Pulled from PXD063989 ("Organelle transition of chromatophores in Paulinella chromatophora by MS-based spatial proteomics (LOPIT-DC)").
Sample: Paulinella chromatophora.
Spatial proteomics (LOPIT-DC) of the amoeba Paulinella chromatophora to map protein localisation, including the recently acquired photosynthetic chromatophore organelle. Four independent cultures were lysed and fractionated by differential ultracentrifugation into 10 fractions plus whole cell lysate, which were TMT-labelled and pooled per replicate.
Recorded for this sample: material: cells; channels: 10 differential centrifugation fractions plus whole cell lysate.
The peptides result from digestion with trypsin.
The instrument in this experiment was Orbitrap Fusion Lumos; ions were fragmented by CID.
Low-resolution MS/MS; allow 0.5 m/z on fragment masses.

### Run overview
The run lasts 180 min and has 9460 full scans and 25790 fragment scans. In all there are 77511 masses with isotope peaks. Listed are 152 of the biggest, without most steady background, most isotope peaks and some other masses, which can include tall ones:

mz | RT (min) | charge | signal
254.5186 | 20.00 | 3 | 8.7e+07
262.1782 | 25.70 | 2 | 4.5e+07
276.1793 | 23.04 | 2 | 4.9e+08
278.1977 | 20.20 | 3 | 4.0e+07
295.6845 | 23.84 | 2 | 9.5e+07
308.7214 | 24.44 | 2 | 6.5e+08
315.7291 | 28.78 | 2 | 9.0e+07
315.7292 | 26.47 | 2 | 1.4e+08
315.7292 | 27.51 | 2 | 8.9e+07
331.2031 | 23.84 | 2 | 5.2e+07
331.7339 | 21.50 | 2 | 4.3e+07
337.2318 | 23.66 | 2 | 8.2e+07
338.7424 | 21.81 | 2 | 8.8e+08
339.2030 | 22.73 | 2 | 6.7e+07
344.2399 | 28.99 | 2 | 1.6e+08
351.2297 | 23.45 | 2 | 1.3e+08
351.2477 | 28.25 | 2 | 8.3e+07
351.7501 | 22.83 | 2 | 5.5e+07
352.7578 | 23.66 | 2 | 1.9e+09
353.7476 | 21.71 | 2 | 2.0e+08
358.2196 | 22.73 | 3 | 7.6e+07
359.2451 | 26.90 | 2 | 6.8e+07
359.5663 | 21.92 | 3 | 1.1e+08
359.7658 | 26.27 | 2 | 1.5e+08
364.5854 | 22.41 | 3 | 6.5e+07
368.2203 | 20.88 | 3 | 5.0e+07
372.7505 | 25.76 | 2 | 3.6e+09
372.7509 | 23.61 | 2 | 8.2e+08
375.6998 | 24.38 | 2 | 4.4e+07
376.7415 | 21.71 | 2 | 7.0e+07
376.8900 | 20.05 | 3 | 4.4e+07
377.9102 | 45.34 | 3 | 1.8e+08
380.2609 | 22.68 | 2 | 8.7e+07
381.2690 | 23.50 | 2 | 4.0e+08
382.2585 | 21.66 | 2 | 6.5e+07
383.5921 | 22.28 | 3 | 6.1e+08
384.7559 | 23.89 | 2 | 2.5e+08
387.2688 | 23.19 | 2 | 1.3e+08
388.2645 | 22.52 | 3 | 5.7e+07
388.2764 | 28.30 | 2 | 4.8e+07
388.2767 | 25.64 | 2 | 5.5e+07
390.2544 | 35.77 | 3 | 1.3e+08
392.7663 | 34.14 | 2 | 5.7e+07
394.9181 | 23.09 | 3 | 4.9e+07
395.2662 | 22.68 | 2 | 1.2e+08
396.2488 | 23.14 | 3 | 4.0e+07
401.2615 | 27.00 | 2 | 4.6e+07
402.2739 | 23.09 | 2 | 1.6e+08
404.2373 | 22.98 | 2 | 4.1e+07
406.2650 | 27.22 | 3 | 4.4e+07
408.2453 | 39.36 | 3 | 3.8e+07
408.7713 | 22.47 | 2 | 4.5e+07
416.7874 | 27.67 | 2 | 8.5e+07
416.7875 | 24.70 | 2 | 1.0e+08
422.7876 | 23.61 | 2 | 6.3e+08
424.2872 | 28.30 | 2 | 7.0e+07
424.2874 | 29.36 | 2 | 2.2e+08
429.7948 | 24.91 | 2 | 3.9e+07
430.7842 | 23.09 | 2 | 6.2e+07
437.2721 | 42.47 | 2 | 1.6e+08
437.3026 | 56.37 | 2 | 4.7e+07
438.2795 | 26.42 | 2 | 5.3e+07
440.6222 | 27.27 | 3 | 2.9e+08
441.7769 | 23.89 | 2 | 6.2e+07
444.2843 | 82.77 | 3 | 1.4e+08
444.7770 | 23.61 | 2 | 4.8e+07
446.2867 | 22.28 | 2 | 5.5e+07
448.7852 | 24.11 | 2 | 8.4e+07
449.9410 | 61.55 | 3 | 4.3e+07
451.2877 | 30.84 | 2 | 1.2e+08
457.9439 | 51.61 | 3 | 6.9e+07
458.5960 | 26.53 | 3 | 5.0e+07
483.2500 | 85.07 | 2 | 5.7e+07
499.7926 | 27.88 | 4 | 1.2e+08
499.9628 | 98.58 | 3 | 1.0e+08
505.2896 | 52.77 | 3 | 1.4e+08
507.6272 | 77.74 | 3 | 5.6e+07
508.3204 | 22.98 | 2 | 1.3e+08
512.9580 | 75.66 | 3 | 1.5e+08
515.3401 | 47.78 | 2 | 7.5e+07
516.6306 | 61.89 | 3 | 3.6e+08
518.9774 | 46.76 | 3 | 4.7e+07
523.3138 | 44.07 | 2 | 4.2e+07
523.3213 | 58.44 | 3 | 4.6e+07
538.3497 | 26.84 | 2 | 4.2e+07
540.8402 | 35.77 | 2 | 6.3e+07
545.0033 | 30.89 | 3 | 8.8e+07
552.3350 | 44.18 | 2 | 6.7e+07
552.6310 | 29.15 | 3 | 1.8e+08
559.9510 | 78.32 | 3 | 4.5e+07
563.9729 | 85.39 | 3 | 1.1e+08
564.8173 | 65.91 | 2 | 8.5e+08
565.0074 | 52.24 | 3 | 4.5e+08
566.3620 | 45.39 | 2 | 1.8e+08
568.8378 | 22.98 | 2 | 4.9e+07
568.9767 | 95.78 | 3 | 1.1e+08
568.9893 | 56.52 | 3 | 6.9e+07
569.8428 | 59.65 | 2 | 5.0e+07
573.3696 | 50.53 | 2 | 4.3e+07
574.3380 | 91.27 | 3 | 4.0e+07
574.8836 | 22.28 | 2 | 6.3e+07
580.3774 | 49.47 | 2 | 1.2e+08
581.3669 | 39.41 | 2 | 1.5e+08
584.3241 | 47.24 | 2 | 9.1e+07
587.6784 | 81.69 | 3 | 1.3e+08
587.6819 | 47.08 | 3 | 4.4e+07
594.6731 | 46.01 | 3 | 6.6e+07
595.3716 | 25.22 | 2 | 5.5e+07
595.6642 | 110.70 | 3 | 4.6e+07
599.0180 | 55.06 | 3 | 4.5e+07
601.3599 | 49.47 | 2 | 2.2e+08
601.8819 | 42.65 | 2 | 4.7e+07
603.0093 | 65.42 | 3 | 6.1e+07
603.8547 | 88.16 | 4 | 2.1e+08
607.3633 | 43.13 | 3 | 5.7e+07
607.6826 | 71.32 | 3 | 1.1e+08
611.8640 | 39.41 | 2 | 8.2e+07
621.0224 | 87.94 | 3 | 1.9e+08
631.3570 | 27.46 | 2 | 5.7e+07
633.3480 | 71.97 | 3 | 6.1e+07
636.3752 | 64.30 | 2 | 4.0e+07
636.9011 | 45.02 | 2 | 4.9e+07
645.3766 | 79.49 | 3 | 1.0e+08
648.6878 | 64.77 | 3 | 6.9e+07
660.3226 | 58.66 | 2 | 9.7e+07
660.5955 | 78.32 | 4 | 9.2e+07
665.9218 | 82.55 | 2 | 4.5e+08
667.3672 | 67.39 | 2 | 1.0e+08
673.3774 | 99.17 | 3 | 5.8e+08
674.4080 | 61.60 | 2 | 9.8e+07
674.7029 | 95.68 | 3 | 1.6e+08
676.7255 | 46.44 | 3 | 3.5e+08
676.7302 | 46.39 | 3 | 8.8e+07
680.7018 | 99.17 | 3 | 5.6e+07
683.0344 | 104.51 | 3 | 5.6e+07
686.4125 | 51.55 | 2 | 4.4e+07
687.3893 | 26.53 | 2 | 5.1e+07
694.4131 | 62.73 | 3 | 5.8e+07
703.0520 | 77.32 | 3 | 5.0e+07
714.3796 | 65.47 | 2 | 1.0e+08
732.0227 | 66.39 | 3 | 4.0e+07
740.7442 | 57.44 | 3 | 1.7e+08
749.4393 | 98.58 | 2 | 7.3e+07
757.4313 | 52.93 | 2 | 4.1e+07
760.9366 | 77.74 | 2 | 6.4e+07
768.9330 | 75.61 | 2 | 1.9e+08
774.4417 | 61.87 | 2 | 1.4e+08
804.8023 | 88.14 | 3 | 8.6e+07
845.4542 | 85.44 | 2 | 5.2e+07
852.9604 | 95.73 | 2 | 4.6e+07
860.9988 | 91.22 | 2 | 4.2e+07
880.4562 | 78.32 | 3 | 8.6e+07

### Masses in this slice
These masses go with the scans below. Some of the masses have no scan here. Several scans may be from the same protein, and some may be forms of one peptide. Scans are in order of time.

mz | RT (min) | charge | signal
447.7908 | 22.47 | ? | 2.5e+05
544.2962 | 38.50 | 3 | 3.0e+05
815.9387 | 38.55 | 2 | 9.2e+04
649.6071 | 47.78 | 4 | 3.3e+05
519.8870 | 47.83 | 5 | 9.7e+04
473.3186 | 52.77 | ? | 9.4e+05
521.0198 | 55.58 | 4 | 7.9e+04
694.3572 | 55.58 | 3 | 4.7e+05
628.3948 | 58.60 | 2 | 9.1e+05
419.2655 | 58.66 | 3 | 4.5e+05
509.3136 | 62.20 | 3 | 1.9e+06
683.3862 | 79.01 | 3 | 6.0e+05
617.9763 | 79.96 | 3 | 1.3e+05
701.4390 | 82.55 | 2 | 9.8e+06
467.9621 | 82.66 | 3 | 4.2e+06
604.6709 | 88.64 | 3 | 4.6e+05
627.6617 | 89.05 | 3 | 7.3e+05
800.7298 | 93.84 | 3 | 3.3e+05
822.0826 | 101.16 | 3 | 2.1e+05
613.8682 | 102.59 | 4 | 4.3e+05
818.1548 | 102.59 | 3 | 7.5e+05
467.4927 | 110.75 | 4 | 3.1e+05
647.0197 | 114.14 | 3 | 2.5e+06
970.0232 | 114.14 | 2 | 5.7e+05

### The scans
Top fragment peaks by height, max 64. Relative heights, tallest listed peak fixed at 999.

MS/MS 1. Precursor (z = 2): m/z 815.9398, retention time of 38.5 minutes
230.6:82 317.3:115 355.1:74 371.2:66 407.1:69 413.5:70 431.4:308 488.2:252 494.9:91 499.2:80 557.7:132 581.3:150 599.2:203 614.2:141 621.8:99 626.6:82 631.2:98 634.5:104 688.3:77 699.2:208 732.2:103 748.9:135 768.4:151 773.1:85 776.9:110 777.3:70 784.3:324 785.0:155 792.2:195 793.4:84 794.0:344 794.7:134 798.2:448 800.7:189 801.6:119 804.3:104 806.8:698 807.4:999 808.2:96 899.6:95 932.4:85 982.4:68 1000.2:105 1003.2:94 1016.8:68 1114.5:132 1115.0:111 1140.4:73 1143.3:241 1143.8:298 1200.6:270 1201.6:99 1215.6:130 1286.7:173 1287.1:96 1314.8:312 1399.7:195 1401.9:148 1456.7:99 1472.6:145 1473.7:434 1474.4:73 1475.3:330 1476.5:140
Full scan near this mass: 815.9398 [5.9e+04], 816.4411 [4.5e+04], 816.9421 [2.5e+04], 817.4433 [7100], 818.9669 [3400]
Interpreted peaks: 631.2 [y6] | 732.2 [y7] | 932.4 [y9] | 1143.8 [y11] | 1200.6 [y12] | 1314.8 [y13] | 317.3 [b1] | 431.4 [b2] | 488.2 [b3] | 699.2 [b5] | 899.6 [b7] | 1114.5 [b9] | 1215.6 [b10] | 1286.7 [b11] | 1399.7 [b12] | 1456.7 [b13] | 499.2 [y5-H2O] | 614.2 [y6-NH3] | 982.4 [b8-H2O] | 784.3 [a6] | 806.8 [precursor-H2O 2+] | 1201.6 [y12 isotope]
Proposed sequence: [TMT6plex]-SNGPNLSTNTAIGR
Confidence in the match: firm
From: ATP-dependent zinc metalloprotease FtsH (ftsH, B1X3W1, Paulinella chromatophora)

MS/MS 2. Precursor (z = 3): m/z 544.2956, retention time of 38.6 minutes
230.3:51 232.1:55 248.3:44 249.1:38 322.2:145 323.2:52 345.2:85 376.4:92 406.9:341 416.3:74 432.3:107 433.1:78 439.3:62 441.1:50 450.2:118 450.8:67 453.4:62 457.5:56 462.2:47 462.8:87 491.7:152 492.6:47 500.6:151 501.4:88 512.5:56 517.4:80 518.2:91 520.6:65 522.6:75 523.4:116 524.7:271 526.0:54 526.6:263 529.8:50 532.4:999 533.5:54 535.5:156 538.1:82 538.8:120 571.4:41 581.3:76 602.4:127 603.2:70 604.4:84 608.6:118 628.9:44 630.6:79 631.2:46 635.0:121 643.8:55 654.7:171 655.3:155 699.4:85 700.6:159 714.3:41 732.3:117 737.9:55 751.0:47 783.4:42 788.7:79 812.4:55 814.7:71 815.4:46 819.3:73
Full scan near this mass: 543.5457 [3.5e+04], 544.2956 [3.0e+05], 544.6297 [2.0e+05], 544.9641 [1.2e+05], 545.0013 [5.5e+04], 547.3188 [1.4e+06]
Same neutral mass as scan 1, at another charge and at about the same time. Recurring here: that scan's b5, y6 and y7.
Interpreted peaks: 232.1 [y2] | 345.2 [y3] | 416.3 [y4] | 517.4 [y5] | 631.2 [y6] | 732.3 [y7] | 819.3 [y8] | 699.4 [b5] | 812.4 [b6] | 406.9 [b6 2+] | 450.2 [b7 2+] | 500.6 [b8 2+] | 608.6 [b10 2+] | 700.6 [b12 2+] | 635.0 [b11-H2O 2+]
Proposed sequence: [TMT6plex]-SNGPNLSTNTAIGR
Confidence in the match: good
From: ATP-dependent zinc metalloprotease FtsH (ftsH, B1X3W1, Paulinella chromatophora)

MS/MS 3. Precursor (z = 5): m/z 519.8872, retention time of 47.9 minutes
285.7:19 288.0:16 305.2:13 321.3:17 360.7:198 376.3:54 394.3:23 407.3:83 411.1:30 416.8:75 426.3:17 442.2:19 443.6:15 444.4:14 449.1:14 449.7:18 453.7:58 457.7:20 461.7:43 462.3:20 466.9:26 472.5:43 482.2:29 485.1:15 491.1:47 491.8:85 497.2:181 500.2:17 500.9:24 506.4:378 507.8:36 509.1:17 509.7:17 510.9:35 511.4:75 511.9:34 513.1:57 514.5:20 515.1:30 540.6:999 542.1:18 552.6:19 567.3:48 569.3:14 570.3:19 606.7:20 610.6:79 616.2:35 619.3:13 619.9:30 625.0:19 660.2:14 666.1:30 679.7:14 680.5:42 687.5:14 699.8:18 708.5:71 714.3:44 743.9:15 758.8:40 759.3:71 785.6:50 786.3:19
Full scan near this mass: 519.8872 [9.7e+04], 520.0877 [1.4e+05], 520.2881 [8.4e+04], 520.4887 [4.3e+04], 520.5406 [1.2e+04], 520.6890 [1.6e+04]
Interpreted peaks: 376.3 [y1] | 491.8 [y8 2+] | 540.6 [y9 2+] | 714.3 [b4] | 785.6 [b5] | 407.3 [y11-H2O 3+]
Proposed sequence: [TMT6plex]-EILEAHNPPQGTPGNLGAGHK[TMT6plex]
Confidence in the match: firm
From: Photosystem I P700 chlorophyll a apoprotein A2 (psaB, B1X4X4, Paulinella chromatophora)

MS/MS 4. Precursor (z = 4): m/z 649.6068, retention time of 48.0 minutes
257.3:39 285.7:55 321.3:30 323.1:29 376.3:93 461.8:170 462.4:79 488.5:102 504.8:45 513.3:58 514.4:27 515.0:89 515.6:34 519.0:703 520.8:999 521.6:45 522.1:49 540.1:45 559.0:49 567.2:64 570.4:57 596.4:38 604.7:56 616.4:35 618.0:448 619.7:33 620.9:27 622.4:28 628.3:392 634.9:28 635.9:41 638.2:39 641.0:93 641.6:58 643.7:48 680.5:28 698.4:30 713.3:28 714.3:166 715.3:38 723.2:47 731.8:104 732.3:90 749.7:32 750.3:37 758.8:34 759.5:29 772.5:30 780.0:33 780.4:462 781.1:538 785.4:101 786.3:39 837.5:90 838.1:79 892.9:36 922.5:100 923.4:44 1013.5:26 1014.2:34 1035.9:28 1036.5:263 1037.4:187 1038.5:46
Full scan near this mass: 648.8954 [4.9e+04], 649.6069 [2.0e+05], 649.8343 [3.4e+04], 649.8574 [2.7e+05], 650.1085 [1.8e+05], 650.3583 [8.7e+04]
Same neutral mass as scan 3, at another charge and at about the same time. Shared peaks include scan 3's b4, b5 and y1.
Interpreted peaks: 376.3 [y1] | 513.3 [y2] | 570.4 [y3] | 285.7 [y3 2+] | 698.4 [y5] | 731.8 [y13 2+] | 488.5 [y13 3+] | 780.4 [y14 2+] | 520.8 [y14 3+] | 837.5 [y15 2+] | 628.3 [y17 3+] | 714.3 [b4] | 785.4 [b5] | 922.5 [b6] | 461.8 [b6 2+] | 1036.5 [b7] | 519.0 [b7 2+] | 758.8 [b12 2+] | 892.9 [b15 2+] | 1013.5 [b18 2+] | 715.3 [b4 isotope] | 786.3 [b5 isotope] | 923.4 [b6 isotope] | 1037.4 [b7 isotope]
Proposed sequence: [TMT6plex]-EILEAHNPPQGTPGNLGAGHK[TMT6plex]
Confidence in the match: firm
From: Photosystem I P700 chlorophyll a apoprotein A2 (psaB, B1X4X4, Paulinella chromatophora)

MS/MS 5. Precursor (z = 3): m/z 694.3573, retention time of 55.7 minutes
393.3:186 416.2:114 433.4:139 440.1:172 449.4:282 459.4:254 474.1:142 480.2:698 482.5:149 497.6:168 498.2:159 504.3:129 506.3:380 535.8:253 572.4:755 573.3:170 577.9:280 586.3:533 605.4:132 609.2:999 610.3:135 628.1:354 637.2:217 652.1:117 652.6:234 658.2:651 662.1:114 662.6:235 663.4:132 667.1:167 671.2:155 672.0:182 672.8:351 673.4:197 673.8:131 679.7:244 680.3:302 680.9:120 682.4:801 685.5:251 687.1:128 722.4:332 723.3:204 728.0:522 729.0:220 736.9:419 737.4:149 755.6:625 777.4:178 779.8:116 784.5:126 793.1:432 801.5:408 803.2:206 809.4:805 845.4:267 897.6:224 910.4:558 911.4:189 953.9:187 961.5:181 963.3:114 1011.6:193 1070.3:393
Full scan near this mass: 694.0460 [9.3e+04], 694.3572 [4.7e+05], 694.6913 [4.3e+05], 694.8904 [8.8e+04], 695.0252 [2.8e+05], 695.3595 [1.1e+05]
Interpreted peaks: 393.3 [y3] | 480.2 [y4] | 609.2 [y5] | 722.4 [y6] | 809.4 [y7] | 910.4 [y8] | 1070.3 [y9] | 535.8 [y9 2+] | 755.6 [y13 2+] | 459.4 [b2] | 572.4 [b3] | 784.5 [b5] | 897.6 [b6] | 449.4 [b6 2+] | 1011.6 [b7] | 506.3 [b7 2+] | 586.3 [b8 2+] | 680.3 [b10 2+] | 736.9 [b11 2+] | 801.5 [b12 2+] | 953.9 [b15 2+] | 728.0 [b11-H2O 2+] | 573.3 [b3 isotope] | 610.3 [y5 isotope] | 723.3 [y6 isotope] | 911.4 [y8 isotope]
Proposed sequence: TK[TMT6plex]LPDLNC[Carbamidomethyl]TSIESAM[Oxidation]R
Confidence in the match: firm
From: Large ribosomal subunit protein uL11c (rpl11, B1X4C9, Paulinella chromatophora)

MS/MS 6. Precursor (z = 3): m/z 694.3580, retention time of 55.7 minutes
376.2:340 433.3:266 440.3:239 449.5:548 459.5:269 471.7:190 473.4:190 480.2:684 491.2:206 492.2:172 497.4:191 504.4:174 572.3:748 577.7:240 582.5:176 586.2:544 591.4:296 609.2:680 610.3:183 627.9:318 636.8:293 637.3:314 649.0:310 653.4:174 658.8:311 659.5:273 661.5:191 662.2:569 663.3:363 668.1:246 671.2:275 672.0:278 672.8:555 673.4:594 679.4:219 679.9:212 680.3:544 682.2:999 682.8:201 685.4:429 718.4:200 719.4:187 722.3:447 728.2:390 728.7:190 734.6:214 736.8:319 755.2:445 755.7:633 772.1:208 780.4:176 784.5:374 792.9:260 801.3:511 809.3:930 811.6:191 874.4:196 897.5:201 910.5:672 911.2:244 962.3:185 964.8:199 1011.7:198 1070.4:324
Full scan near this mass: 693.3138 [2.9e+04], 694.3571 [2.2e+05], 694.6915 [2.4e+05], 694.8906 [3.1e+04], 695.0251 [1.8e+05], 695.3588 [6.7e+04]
The same precursor as scan 5 and at about the same time. The peaks in common include scan 5's b12 2+, y4, y5, y6, y7, y8, y9 and y13 2+.
Interpreted peaks: 480.2 [y4] | 609.2 [y5] | 722.3 [y6] | 809.3 [y7] | 910.5 [y8] | 1070.4 [y9] | 755.7 [y13 2+] | 572.3 [b3] | 784.5 [b5] | 897.5 [b6] | 449.5 [b6 2+] | 1011.7 [b7] | 586.2 [b8 2+] | 637.3 [b9 2+] | 680.3 [b10 2+] | 736.8 [b11 2+] | 801.3 [b12 2+] | 610.3 [y5 isotope]
Proposed sequence: TK[TMT6plex]LPDLNC[Carbamidomethyl]TSIESAM[Oxidation]R
Confidence in the match: firm
From: Large ribosomal subunit protein uL11c (rpl11, B1X4C9, Paulinella chromatophora)

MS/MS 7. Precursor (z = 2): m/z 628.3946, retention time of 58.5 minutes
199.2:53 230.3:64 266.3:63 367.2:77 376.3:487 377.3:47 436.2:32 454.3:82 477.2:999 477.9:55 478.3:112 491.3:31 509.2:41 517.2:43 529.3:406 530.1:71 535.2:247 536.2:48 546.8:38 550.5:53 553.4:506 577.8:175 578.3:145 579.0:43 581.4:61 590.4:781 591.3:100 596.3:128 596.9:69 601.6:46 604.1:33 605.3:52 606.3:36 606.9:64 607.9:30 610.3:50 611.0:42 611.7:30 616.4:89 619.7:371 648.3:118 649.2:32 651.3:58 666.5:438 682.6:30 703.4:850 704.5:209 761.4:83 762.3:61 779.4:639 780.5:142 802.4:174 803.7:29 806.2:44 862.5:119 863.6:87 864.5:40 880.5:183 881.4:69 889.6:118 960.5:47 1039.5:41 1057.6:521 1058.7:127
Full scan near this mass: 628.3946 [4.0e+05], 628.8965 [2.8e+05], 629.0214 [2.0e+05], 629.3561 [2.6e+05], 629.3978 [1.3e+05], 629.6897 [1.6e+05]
Interpreted peaks: 376.3 [y1] | 477.2 [y2] | 590.4 [y3] | 703.4 [y4] | 802.4 [y5] | 889.6 [y6] | 960.5 [y7] | 1057.6 [y8] | 529.3 [y8 2+] | 577.8 [y9 2+] | 367.2 [b4] | 454.3 [b5] | 553.4 [b6] | 666.5 [b7] | 779.4 [b8] | 880.5 [b9] | 1039.5 [y8-H2O] | 436.2 [b5-H2O] | 535.2 [b6-H2O] | 648.3 [b7-H2O] | 761.4 [b8-H2O] | 862.5 [b9-H2O] | 619.7 [precursor-H2O 2+] | 377.3 [y1 isotope] | 536.2 [b6-H2O isotope] | 591.3 [y3 isotope] | 649.2 [b7-H2O isotope] | 704.5 [y4 isotope] | 780.5 [b8 isotope] | 881.4 [b9 isotope] | 1058.7 [y8 isotope]
Proposed sequence: TPPASVLITK[TMT6plex]
Confidence in the match: firm
From: Large ribosomal subunit protein uL11c (rpl11, B1X4C9, Paulinella chromatophora)

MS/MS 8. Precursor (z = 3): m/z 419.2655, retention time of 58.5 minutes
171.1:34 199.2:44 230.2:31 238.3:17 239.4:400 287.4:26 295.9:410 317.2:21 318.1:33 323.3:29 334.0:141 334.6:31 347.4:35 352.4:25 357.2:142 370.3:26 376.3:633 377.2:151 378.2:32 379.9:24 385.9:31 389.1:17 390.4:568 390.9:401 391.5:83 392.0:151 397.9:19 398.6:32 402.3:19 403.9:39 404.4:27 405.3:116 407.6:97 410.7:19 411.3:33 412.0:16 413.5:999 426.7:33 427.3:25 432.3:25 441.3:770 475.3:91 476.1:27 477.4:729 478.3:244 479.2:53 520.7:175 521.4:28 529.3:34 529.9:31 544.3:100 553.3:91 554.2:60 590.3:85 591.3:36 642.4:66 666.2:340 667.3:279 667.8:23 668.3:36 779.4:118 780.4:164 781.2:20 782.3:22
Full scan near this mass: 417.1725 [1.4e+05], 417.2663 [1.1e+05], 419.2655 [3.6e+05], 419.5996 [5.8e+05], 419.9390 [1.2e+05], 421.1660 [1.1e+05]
The same neutral mass as scan 7, at another charge and at about the same time. The peaks in common include scan 7's b6, b7, b8, y1, y2 and y3.
Interpreted peaks: 376.3 [y1] | 477.4 [y2] | 239.4 [y2 2+] | 590.3 [y3] | 295.9 [y3 2+] | 199.2 [b2] | 553.3 [b6] | 666.2 [b7] | 334.0 [b7 2+] | 779.4 [b8] | 390.4 [b8 2+] | 441.3 [b9 2+] | 171.1 [a2] | 413.5 [precursor-H2O 3+] | 377.2 [y1 isotope] | 478.3 [y2 isotope] | 591.3 [y3 isotope]
Proposed sequence: TPPASVLITK[TMT6plex]
Confidence in the match: good
From: Large ribosomal subunit protein uL11c (rpl11, B1X4C9, Paulinella chromatophora)

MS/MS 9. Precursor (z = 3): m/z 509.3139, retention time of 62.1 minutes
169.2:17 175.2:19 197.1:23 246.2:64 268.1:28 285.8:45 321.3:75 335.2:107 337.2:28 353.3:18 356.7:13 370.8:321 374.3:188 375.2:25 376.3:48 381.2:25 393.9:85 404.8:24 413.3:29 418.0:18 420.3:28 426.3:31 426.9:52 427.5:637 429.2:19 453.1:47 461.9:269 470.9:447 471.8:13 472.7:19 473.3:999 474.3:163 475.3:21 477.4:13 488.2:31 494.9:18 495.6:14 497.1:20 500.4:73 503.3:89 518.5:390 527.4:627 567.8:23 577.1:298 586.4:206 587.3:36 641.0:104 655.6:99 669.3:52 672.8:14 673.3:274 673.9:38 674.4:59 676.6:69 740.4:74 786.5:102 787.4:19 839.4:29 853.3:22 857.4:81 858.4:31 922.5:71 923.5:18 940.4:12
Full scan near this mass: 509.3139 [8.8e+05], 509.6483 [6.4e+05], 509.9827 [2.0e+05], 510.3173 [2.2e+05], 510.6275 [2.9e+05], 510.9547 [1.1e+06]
Interpreted peaks: 246.2 [y2] | 374.3 [y3] | 586.4 [y5] | 673.3 [y6] | 337.2 [y6 2+] | 786.5 [y7] | 393.9 [y7 2+] | 857.4 [y8] | 285.8 [b3 2+] | 669.3 [b4] | 335.2 [b4 2+] | 740.4 [b5] | 370.8 [b5 2+] | 427.5 [b6 2+] | 470.9 [b7 2+] | 577.1 [b9 2+] | 641.0 [b10 2+] | 676.6 [b11 2+] | 922.5 [b7-H2O] | 461.9 [b7-H2O 2+] | 567.8 [b9-H2O 2+] | 473.3 [y4 or b2] | 518.5 [b8-H2O 2+ or y10-H2O 2+] | 527.4 [y10 2+ or b8 2+] | 503.3 [precursor-H2O 3+] | 375.2 [y3 isotope] | 587.3 [y5 isotope] | 787.4 [y7 isotope] | 858.4 [y8 isotope]
Proposed sequence: DK[TMT6plex]PVALSIVQAR
Confidence in the match: firm
From: Photosystem I P700 chlorophyll a apoprotein A2 (psaB, B1X4X4, Paulinella chromatophora)

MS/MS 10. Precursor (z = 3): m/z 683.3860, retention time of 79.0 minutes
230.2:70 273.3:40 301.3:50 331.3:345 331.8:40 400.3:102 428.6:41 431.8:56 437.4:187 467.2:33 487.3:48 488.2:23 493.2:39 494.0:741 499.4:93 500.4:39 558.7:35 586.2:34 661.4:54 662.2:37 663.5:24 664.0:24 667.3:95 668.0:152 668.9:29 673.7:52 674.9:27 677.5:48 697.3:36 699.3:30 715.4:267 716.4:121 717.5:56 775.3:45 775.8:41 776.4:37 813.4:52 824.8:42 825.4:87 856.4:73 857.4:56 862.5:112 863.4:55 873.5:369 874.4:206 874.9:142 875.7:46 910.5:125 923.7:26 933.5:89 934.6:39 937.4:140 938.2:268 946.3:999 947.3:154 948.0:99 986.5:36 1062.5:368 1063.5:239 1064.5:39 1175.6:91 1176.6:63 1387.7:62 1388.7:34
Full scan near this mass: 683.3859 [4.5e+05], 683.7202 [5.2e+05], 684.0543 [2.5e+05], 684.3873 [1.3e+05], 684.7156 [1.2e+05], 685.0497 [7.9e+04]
Interpreted peaks: 661.4 [y3] | 331.3 [y3 2+] | 873.5 [y5] | 437.4 [y5 2+] | 986.5 [y6] | 494.0 [y6 2+] | 667.3 [y9 2+] | 775.3 [y11 2+] | 825.4 [y12 2+] | 874.9 [y13 2+] | 301.3 [b1] | 400.3 [b2] | 499.4 [b3] | 586.2 [b4] | 715.4 [b5] | 862.5 [b6] | 933.5 [b7] | 467.2 [b7 2+] | 1062.5 [b8] | 1175.6 [b9] | 1387.7 [b11] | 937.4 [b13 2+] | 856.4 [y5-NH3] | 697.3 [b5-H2O] | 273.3 [a1] | 500.4 [b3 isotope] | 716.4 [b5 isotope] | 863.4 [b6 isotope] | 934.6 [b7 isotope] | 1063.5 [b8 isotope] | 1176.6 [b9 isotope] | 1388.7 [b11 isotope]
Proposed sequence: [TMT6plex]-AVVSEFAEIPDK[TMT6plex]ER
Confidence in the match: firm
From: ATP-dependent zinc metalloprotease FtsH (ftsH, B1X3W1, Paulinella chromatophora)

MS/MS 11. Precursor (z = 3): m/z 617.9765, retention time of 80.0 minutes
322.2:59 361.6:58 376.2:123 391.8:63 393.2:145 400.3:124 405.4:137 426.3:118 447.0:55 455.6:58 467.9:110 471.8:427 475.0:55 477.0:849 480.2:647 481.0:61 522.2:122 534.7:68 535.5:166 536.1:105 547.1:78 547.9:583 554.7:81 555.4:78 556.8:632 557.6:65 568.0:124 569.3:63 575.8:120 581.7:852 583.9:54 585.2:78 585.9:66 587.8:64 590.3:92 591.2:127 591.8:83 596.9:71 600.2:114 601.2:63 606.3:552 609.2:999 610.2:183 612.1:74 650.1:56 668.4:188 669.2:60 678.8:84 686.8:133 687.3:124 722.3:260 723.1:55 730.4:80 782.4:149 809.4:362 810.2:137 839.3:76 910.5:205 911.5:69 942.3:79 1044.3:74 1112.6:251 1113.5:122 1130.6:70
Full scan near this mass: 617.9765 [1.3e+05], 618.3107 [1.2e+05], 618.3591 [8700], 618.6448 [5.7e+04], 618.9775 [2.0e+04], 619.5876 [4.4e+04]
Relative to scan 5, this peptide measures about 229.14 Da lighter. Shared peaks include scan 5's y3, y4, y5, y6, y7, y8 and y9 2+. Moved by the same mass, divided by the ion's charge: scan 5's b5 to 555.4 (b3 here), b6 to 668.4 (b4 here), b7 to 782.4 (b5 here), b8 2+ to 471.8 (b6 2+ here), b12 2+ to 686.8 (b10 2+ here).
Interpreted peaks: 322.2 [y2] | 393.2 [y3] | 480.2 [y4] | 609.2 [y5] | 722.3 [y6] | 361.6 [y6 2+] | 809.4 [y7] | 405.4 [y7 2+] | 910.5 [y8] | 535.5 [y9 2+] | 555.4 [b3] | 668.4 [b4] | 782.4 [b5] | 942.3 [b6] | 471.8 [b6 2+] | 522.2 [b7 2+] | 1130.6 [b8] | 686.8 [b10 2+] | 730.4 [b11 2+] | 839.3 [b13 2+] | 376.2 [y3-NH3] | 591.2 [y5-H2O] | 1112.6 [b8-H2O] | 556.8 [b8-H2O 2+] | 610.2 [y5 isotope] | 669.2 [b4 isotope] | 723.1 [y6 isotope] | 810.2 [y7 isotope] | 911.5 [y8 isotope] | 1113.5 [b8-H2O isotope]
Proposed sequence: [TMT6plex]-LPDLNC[Carbamidomethyl]TSIESAM[Oxidation]R
Confidence in the match: firm
From: Large ribosomal subunit protein uL11c (rpl11, B1X4C9, Paulinella chromatophora)

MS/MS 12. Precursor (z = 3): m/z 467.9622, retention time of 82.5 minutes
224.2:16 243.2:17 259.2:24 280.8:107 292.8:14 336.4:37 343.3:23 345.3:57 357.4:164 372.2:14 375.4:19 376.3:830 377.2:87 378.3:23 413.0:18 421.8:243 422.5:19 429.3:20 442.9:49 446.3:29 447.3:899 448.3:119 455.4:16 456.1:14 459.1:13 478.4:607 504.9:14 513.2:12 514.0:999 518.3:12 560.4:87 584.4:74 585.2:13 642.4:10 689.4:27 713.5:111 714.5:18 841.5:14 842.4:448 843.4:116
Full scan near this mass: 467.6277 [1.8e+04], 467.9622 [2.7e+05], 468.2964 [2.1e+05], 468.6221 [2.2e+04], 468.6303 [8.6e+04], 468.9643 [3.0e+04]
Interpreted peaks: 376.3 [y1] | 447.3 [y2] | 560.4 [y3] | 280.8 [y3 2+] | 689.4 [y4] | 345.3 [y4 2+] | 343.3 [b1] | 584.4 [b3] | 713.5 [b4] | 357.4 [b4 2+] | 842.4 [b5] | 421.8 [b5 2+] | 478.4 [b6 2+] | 514.0 [b7 2+] | 429.3 [y2-H2O] | 336.4 [y4-H2O 2+] | 377.2 [y1 isotope] | 448.3 [y2 isotope] | 585.2 [b3 isotope] | 714.5 [b4 isotope] | 843.4 [b5 isotope]
Proposed sequence: [TMT6plex]-LQLEEIAK[TMT6plex]
Confidence in the match: firm
From: Large ribosomal subunit protein uL11c (rpl11, B1X4C9, Paulinella chromatophora)

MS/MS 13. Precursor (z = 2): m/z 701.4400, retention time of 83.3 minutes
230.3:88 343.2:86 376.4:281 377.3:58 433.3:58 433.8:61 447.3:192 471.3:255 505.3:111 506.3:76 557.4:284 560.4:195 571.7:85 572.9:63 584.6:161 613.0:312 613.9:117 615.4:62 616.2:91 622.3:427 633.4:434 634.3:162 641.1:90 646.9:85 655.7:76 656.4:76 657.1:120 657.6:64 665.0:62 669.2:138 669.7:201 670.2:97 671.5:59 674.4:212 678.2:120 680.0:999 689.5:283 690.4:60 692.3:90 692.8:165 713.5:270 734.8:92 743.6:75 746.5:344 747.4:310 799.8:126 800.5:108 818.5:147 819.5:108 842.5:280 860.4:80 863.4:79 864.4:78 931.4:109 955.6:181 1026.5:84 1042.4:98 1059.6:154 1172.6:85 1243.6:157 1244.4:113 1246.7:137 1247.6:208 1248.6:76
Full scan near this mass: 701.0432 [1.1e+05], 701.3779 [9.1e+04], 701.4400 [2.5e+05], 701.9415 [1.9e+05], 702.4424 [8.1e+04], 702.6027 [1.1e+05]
The same neutral mass as scan 12, at another charge. The peaks in common include scan 12's b1, b3, b4, b5, y1, y2, y3 and y4.
Interpreted peaks: 376.4 [y1] | 447.3 [y2] | 560.4 [y3] | 689.5 [y4] | 818.5 [y5] | 1059.6 [y7] | 343.2 [b1] | 471.3 [b2] | 584.6 [b3] | 713.5 [b4] | 842.5 [b5] | 955.6 [b6] | 1026.5 [b7] | 692.3 [precursor-H2O 2+] | 377.3 [y1 isotope] | 690.4 [y4 isotope]
Proposed sequence: [TMT6plex]-LQLEEIAK[TMT6plex]
Confidence in the match: firm
From: Large ribosomal subunit protein uL11c (rpl11, B1X4C9, Paulinella chromatophora)

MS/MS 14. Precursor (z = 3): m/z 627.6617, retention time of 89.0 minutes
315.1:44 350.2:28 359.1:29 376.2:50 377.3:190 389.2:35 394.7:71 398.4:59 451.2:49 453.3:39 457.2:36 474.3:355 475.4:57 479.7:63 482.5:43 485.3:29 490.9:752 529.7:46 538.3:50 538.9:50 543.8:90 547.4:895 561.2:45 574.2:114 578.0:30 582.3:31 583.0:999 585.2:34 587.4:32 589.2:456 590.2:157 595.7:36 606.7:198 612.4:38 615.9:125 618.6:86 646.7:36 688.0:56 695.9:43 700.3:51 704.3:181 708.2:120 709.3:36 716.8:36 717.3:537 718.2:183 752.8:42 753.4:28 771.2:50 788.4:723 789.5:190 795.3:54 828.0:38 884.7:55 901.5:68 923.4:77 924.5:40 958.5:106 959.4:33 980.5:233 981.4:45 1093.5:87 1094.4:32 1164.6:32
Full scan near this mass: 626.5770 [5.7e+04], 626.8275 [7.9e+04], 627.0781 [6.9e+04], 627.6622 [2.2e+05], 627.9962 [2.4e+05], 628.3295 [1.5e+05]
Interpreted peaks: 589.2 [y5] | 717.3 [y6] | 788.4 [y7] | 394.7 [y7 2+] | 901.5 [y8] | 451.2 [y8 2+] | 958.5 [y9] | 479.7 [y9 2+] | 543.8 [y10 2+] | 587.4 [y11 2+] | 561.2 [b3] | 795.3 [b5] | 923.4 [b6] | 980.5 [b7] | 490.9 [b7 2+] | 1093.5 [b8] | 547.4 [b8 2+] | 1164.6 [b9] | 583.0 [b9 2+] | 700.3 [y6-NH3] | 377.3 [b1 or y3] | 474.3 [y4 or b2] | 704.3 [y13 2+ or b11 2+] | 590.2 [y5 isotope] | 718.2 [y6 isotope] | 789.5 [y7 isotope] | 924.5 [b6 isotope] | 959.4 [y9 isotope] | 981.4 [b7 isotope] | 1094.4 [b8 isotope]
Proposed sequence: [TMT6plex]-FPSFSQGLAQDPTTR
Confidence in the match: firm
From: Photosystem I P700 chlorophyll a apoprotein A2 (psaB, B1X4X4, Paulinella chromatophora)

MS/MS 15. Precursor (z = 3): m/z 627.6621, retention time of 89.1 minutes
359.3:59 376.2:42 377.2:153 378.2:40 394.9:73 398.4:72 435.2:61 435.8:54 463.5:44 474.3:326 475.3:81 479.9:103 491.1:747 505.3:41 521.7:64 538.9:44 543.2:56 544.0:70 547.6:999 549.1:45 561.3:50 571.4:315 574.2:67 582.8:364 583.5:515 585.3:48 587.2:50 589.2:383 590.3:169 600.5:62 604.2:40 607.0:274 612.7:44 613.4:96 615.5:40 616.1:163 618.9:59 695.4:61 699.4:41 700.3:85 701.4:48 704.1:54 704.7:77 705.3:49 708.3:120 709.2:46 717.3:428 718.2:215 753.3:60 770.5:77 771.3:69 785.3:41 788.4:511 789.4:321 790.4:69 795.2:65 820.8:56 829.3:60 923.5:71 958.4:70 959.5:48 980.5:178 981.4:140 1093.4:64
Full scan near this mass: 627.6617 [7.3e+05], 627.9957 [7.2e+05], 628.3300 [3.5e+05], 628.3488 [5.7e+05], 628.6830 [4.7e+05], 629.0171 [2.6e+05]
Same precursor as scan 14 and at about the same time. Recurring here: that scan's b7 2+, b8 2+, b9 2+, y5, y6, y7, y9 and y9 2+.
Interpreted peaks: 589.2 [y5] | 717.3 [y6] | 788.4 [y7] | 958.4 [y9] | 479.9 [y9 2+] | 561.3 [b3] | 708.3 [b4] | 923.5 [b6] | 980.5 [b7] | 491.1 [b7 2+] | 547.6 [b8 2+] | 582.8 [b9 2+] | 700.3 [y6-NH3] | 377.2 [y3 or b1] | 474.3 [y4 or b2] | 590.3 [y5 isotope] | 701.4 [y6-NH3 isotope] | 709.2 [b4 isotope] | 718.2 [y6 isotope] | 789.4 [y7 isotope] | 959.5 [y9 isotope] | 981.4 [b7 isotope]
Proposed sequence: [TMT6plex]-FPSFSQGLAQDPTTR
Confidence in the match: firm
From: Photosystem I P700 chlorophyll a apoprotein A2 (psaB, B1X4X4, Paulinella chromatophora)

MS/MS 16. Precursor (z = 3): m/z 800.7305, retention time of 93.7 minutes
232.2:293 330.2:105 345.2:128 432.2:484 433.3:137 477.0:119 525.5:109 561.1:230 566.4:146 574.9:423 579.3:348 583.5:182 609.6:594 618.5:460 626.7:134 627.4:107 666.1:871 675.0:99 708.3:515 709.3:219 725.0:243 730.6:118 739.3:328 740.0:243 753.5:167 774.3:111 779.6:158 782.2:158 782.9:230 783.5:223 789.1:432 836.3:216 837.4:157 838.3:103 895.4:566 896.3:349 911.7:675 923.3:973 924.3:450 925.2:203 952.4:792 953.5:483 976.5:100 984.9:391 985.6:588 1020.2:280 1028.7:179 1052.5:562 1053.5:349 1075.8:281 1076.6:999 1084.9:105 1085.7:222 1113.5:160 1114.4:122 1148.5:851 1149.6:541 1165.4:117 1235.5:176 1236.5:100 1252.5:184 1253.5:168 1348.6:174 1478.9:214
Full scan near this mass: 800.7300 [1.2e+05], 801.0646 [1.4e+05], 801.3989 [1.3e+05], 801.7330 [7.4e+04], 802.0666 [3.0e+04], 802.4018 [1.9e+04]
Interpreted peaks: 232.2 [y2] | 345.2 [y3] | 432.2 [y4] | 579.3 [y5] | 708.3 [y6] | 836.3 [y7] | 923.3 [y8] | 1052.5 [y9] | 1165.4 [y10] | 583.5 [y10 2+] | 1252.5 [y11] | 626.7 [y11 2+] | 725.0 [y13 2+] | 753.5 [y14 2+] | 782.2 [b5] | 895.4 [b6] | 952.4 [b7] | 1148.5 [b9] | 618.5 [b10 2+] | 1348.6 [b11] | 675.0 [b11 2+] | 739.3 [b12 2+] | 782.9 [b13 2+] | 911.7 [b15 2+] | 984.9 [b16 2+] | 1028.7 [b17 2+] | 1084.9 [b18 2+] | 1113.5 [b19 2+] | 666.1 [b11-H2O 2+] | 1235.5 [b10 or y11-NH3] | 433.3 [y4 isotope] | 709.3 [y6 isotope] | 896.3 [b6 isotope] | 924.3 [y8 isotope] | 953.5 [b7 isotope] | 1053.5 [y9 isotope] | 1149.6 [b9 isotope] | 1253.5 [y11 isotope]
Proposed sequence: [TMT6plex]-FGM[Oxidation]SNLGPVSLESQEM[Oxidation]SLGR
Confidence in the match: firm
From: ATP-dependent zinc metalloprotease FtsH (ftsH, B1X3W1, Paulinella chromatophora)

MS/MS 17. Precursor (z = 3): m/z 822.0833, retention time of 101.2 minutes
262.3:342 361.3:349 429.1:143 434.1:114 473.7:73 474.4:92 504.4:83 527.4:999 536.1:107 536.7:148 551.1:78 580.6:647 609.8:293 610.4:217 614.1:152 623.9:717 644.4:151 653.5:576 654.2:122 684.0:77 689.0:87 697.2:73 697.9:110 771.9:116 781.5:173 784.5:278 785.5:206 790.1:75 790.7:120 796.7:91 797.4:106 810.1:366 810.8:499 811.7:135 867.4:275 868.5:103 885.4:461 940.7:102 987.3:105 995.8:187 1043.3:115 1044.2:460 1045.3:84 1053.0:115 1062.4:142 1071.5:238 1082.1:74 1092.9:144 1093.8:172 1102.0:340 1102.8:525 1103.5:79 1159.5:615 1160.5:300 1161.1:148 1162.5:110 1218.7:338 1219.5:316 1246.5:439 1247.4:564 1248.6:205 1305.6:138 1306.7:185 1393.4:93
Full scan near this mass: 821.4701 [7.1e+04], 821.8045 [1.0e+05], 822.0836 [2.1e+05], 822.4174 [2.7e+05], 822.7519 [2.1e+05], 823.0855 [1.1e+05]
Interpreted peaks: 262.3 [y2] | 361.3 [y3] | 474.4 [y4] | 1062.4 [y9] | 1159.5 [y10] | 580.6 [y10 2+] | 1246.5 [y11] | 623.9 [y11 2+] | 697.2 [y12 2+] | 790.7 [y13 2+] | 614.1 [b4] | 784.5 [b6] | 885.4 [b7] | 1071.5 [b8] | 1218.7 [b9] | 1305.6 [b10] | 653.5 [b10 2+] | 1053.0 [b17 2+] | 1102.0 [b18 2+] | 781.5 [y13-H2O 2+] | 867.4 [b7-H2O] | 644.4 [b10-H2O 2+] | 868.5 [b7-H2O isotope] | 1160.5 [y10 isotope]
Proposed sequence: [TMT6plex]-GQAQGLTWFSPDEDQTLVSR
Confidence in the match: firm
From: ATP-dependent zinc metalloprotease FtsH (ftsH, B1X3W1, Paulinella chromatophora)

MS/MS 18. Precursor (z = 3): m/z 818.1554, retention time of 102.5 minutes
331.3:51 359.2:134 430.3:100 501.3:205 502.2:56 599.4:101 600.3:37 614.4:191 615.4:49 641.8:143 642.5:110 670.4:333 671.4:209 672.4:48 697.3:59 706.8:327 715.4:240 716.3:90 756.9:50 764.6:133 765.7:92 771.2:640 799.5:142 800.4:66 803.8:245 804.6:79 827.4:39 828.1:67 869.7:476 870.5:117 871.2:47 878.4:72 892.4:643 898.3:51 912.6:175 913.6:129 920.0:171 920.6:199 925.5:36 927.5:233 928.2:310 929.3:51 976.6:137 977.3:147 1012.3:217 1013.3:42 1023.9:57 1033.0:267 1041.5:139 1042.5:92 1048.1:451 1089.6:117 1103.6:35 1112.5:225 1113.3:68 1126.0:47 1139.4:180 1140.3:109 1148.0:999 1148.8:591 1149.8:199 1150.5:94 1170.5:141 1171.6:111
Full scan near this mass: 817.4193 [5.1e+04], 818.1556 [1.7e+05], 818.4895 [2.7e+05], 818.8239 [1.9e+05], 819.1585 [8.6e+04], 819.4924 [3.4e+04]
Interpreted peaks: 599.4 [y5] | 670.4 [y6] | 799.5 [y7] | 912.6 [y8] | 1041.5 [y9] | 1170.5 [y10] | 764.6 [y11 2+] | 869.7 [y13 2+] | 920.0 [y14 2+] | 1012.3 [y16 2+] | 1048.1 [y17 2+] | 359.2 [b1] | 430.3 [b2] | 501.3 [b3] | 614.4 [b4] | 715.4 [b5] | 925.5 [b7] | 641.8 [b8 2+] | 706.8 [b9 2+] | 771.2 [b10 2+] | 827.4 [b11 2+] | 892.4 [b12 2+] | 927.5 [b13 2+] | 1033.0 [b15 2+] | 1089.6 [b16 2+] | 331.3 [a1] | 502.2 [b3 isotope] | 600.3 [y5 isotope] | 615.4 [b4 isotope] | 716.3 [b5 isotope] | 800.4 [y7 isotope] | 913.6 [y8 isotope] | 1042.5 [y9 isotope] | 1171.6 [y10 isotope]
Proposed sequence: [TMT6plex]-EAAITPLK[TMT6plex]EEIEAPLITR
Confidence in the match: firm
From: Uncharacterized protein (PCC_0461, B1X4N1, Paulinella chromatophora)

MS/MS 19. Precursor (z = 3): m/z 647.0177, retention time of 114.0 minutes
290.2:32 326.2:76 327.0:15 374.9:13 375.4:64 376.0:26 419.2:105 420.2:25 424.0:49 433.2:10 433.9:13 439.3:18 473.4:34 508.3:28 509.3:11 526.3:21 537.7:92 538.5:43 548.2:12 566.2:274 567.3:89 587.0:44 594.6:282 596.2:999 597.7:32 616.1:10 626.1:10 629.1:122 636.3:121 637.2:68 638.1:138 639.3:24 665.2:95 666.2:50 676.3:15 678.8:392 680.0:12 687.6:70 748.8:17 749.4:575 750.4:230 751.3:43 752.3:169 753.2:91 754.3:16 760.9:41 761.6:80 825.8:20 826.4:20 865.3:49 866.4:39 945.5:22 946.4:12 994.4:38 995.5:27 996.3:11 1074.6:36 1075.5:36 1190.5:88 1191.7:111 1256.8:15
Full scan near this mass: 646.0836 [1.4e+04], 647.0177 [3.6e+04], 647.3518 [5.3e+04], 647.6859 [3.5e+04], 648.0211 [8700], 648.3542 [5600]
Interpreted peaks: 290.2 [y2] | 419.2 [y3] | 566.2 [y4] | 665.2 [y5] | 752.3 [y6] | 865.3 [y7] | 994.4 [y8] | 1190.5 [y10] | 596.2 [y10 2+] | 636.3 [b4] | 749.4 [b5] | 945.5 [b7] | 473.4 [b7 2+] | 1074.6 [b8] | 537.7 [b8 2+] | 594.6 [b9 2+] | 638.1 [b10 2+] | 760.9 [b12 2+] | 1075.5 [y9-H2O] | 678.8 [b11-H2O 2+] | 420.2 [y3 isotope] | 567.3 [y4 isotope] | 666.2 [y5 isotope] | 750.4 [b5 isotope] | 753.2 [y6 isotope] | 946.4 [b7 isotope] | 995.5 [y8 isotope]
Proposed sequence: [TMT6plex]-SGYVIPVEISVFEDR
Confidence in the match: firm
From: Large ribosomal subunit protein uL11c (rpl11, B1X4C9, Paulinella chromatophora)

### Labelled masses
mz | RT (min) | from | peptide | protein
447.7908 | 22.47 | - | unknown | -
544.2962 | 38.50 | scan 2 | [TMT6plex]-SNGPNLSTNTAIGR | ftsH
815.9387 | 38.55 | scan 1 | [TMT6plex]-SNGPNLSTNTAIGR | ftsH
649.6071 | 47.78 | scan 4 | [TMT6plex]-EILEAHNPPQGTPGNLGAGHK[TMT6plex] | psaB
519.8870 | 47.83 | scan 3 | [TMT6plex]-EILEAHNPPQGTPGNLGAGHK[TMT6plex] | psaB
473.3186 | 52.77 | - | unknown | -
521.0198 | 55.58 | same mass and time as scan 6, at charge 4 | TK[TMT6plex]LPDLNC[Carbamidomethyl]TSIESAM[Oxidation]R | rpl11
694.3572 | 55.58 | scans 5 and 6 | TK[TMT6plex]LPDLNC[Carbamidomethyl]TSIESAM[Oxidation]R | rpl11
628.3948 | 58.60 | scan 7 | TPPASVLITK[TMT6plex] | rpl11
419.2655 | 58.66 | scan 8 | TPPASVLITK[TMT6plex] | rpl11
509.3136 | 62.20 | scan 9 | DK[TMT6plex]PVALSIVQAR | psaB
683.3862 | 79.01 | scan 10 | [TMT6plex]-AVVSEFAEIPDK[TMT6plex]ER | ftsH
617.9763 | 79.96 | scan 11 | [TMT6plex]-LPDLNC[Carbamidomethyl]TSIESAM[Oxidation]R | rpl11
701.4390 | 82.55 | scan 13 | [TMT6plex]-LQLEEIAK[TMT6plex] | rpl11
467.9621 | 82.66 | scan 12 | [TMT6plex]-LQLEEIAK[TMT6plex] | rpl11
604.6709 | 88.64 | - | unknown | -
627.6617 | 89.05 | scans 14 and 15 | [TMT6plex]-FPSFSQGLAQDPTTR | psaB
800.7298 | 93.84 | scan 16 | [TMT6plex]-FGM[Oxidation]SNLGPVSLESQEM[Oxidation]SLGR | ftsH
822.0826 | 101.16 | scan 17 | [TMT6plex]-GQAQGLTWFSPDEDQTLVSR | ftsH
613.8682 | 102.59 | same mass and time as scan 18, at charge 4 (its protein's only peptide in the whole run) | [TMT6plex]-EAAITPLK[TMT6plex]EEIEAPLITR | Uncharacterized protein (B1X4N1) (rests on one peptide)
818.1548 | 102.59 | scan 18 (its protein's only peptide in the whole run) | [TMT6plex]-EAAITPLK[TMT6plex]EEIEAPLITR | Uncharacterized protein (B1X4N1) (rests on one peptide)
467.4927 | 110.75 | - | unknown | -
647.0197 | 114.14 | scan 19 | [TMT6plex]-SGYVIPVEISVFEDR | rpl11
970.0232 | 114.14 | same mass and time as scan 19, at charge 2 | [TMT6plex]-SGYVIPVEISVFEDR | rpl11

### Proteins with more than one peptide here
- Scans 1, 2, 10, 16 and 17: 4 peptides of ATP-dependent zinc metalloprotease FtsH (ftsH, B1X3W1, Paulinella chromatophora). These scans cover residues 36-49, 467-486, 534-553 and 610-623 of its 629 residues.
- Scans 3, 4, 9, 14 and 15: 3 peptides of Photosystem I P700 chlorophyll a apoprotein A2 (psaB, B1X4X4, Paulinella chromatophora). These scans cover residues 5-19, 303-323 and 698-709 of its 737 residues.
- Scans 5, 6, 7, 8, 11, 12, 13 and 19: 5 peptides of Large ribosomal subunit protein uL11c (rpl11, B1X4C9, Paulinella chromatophora). These scans cover residues 50-64, 72-81 and 103-126 of its 141 residues.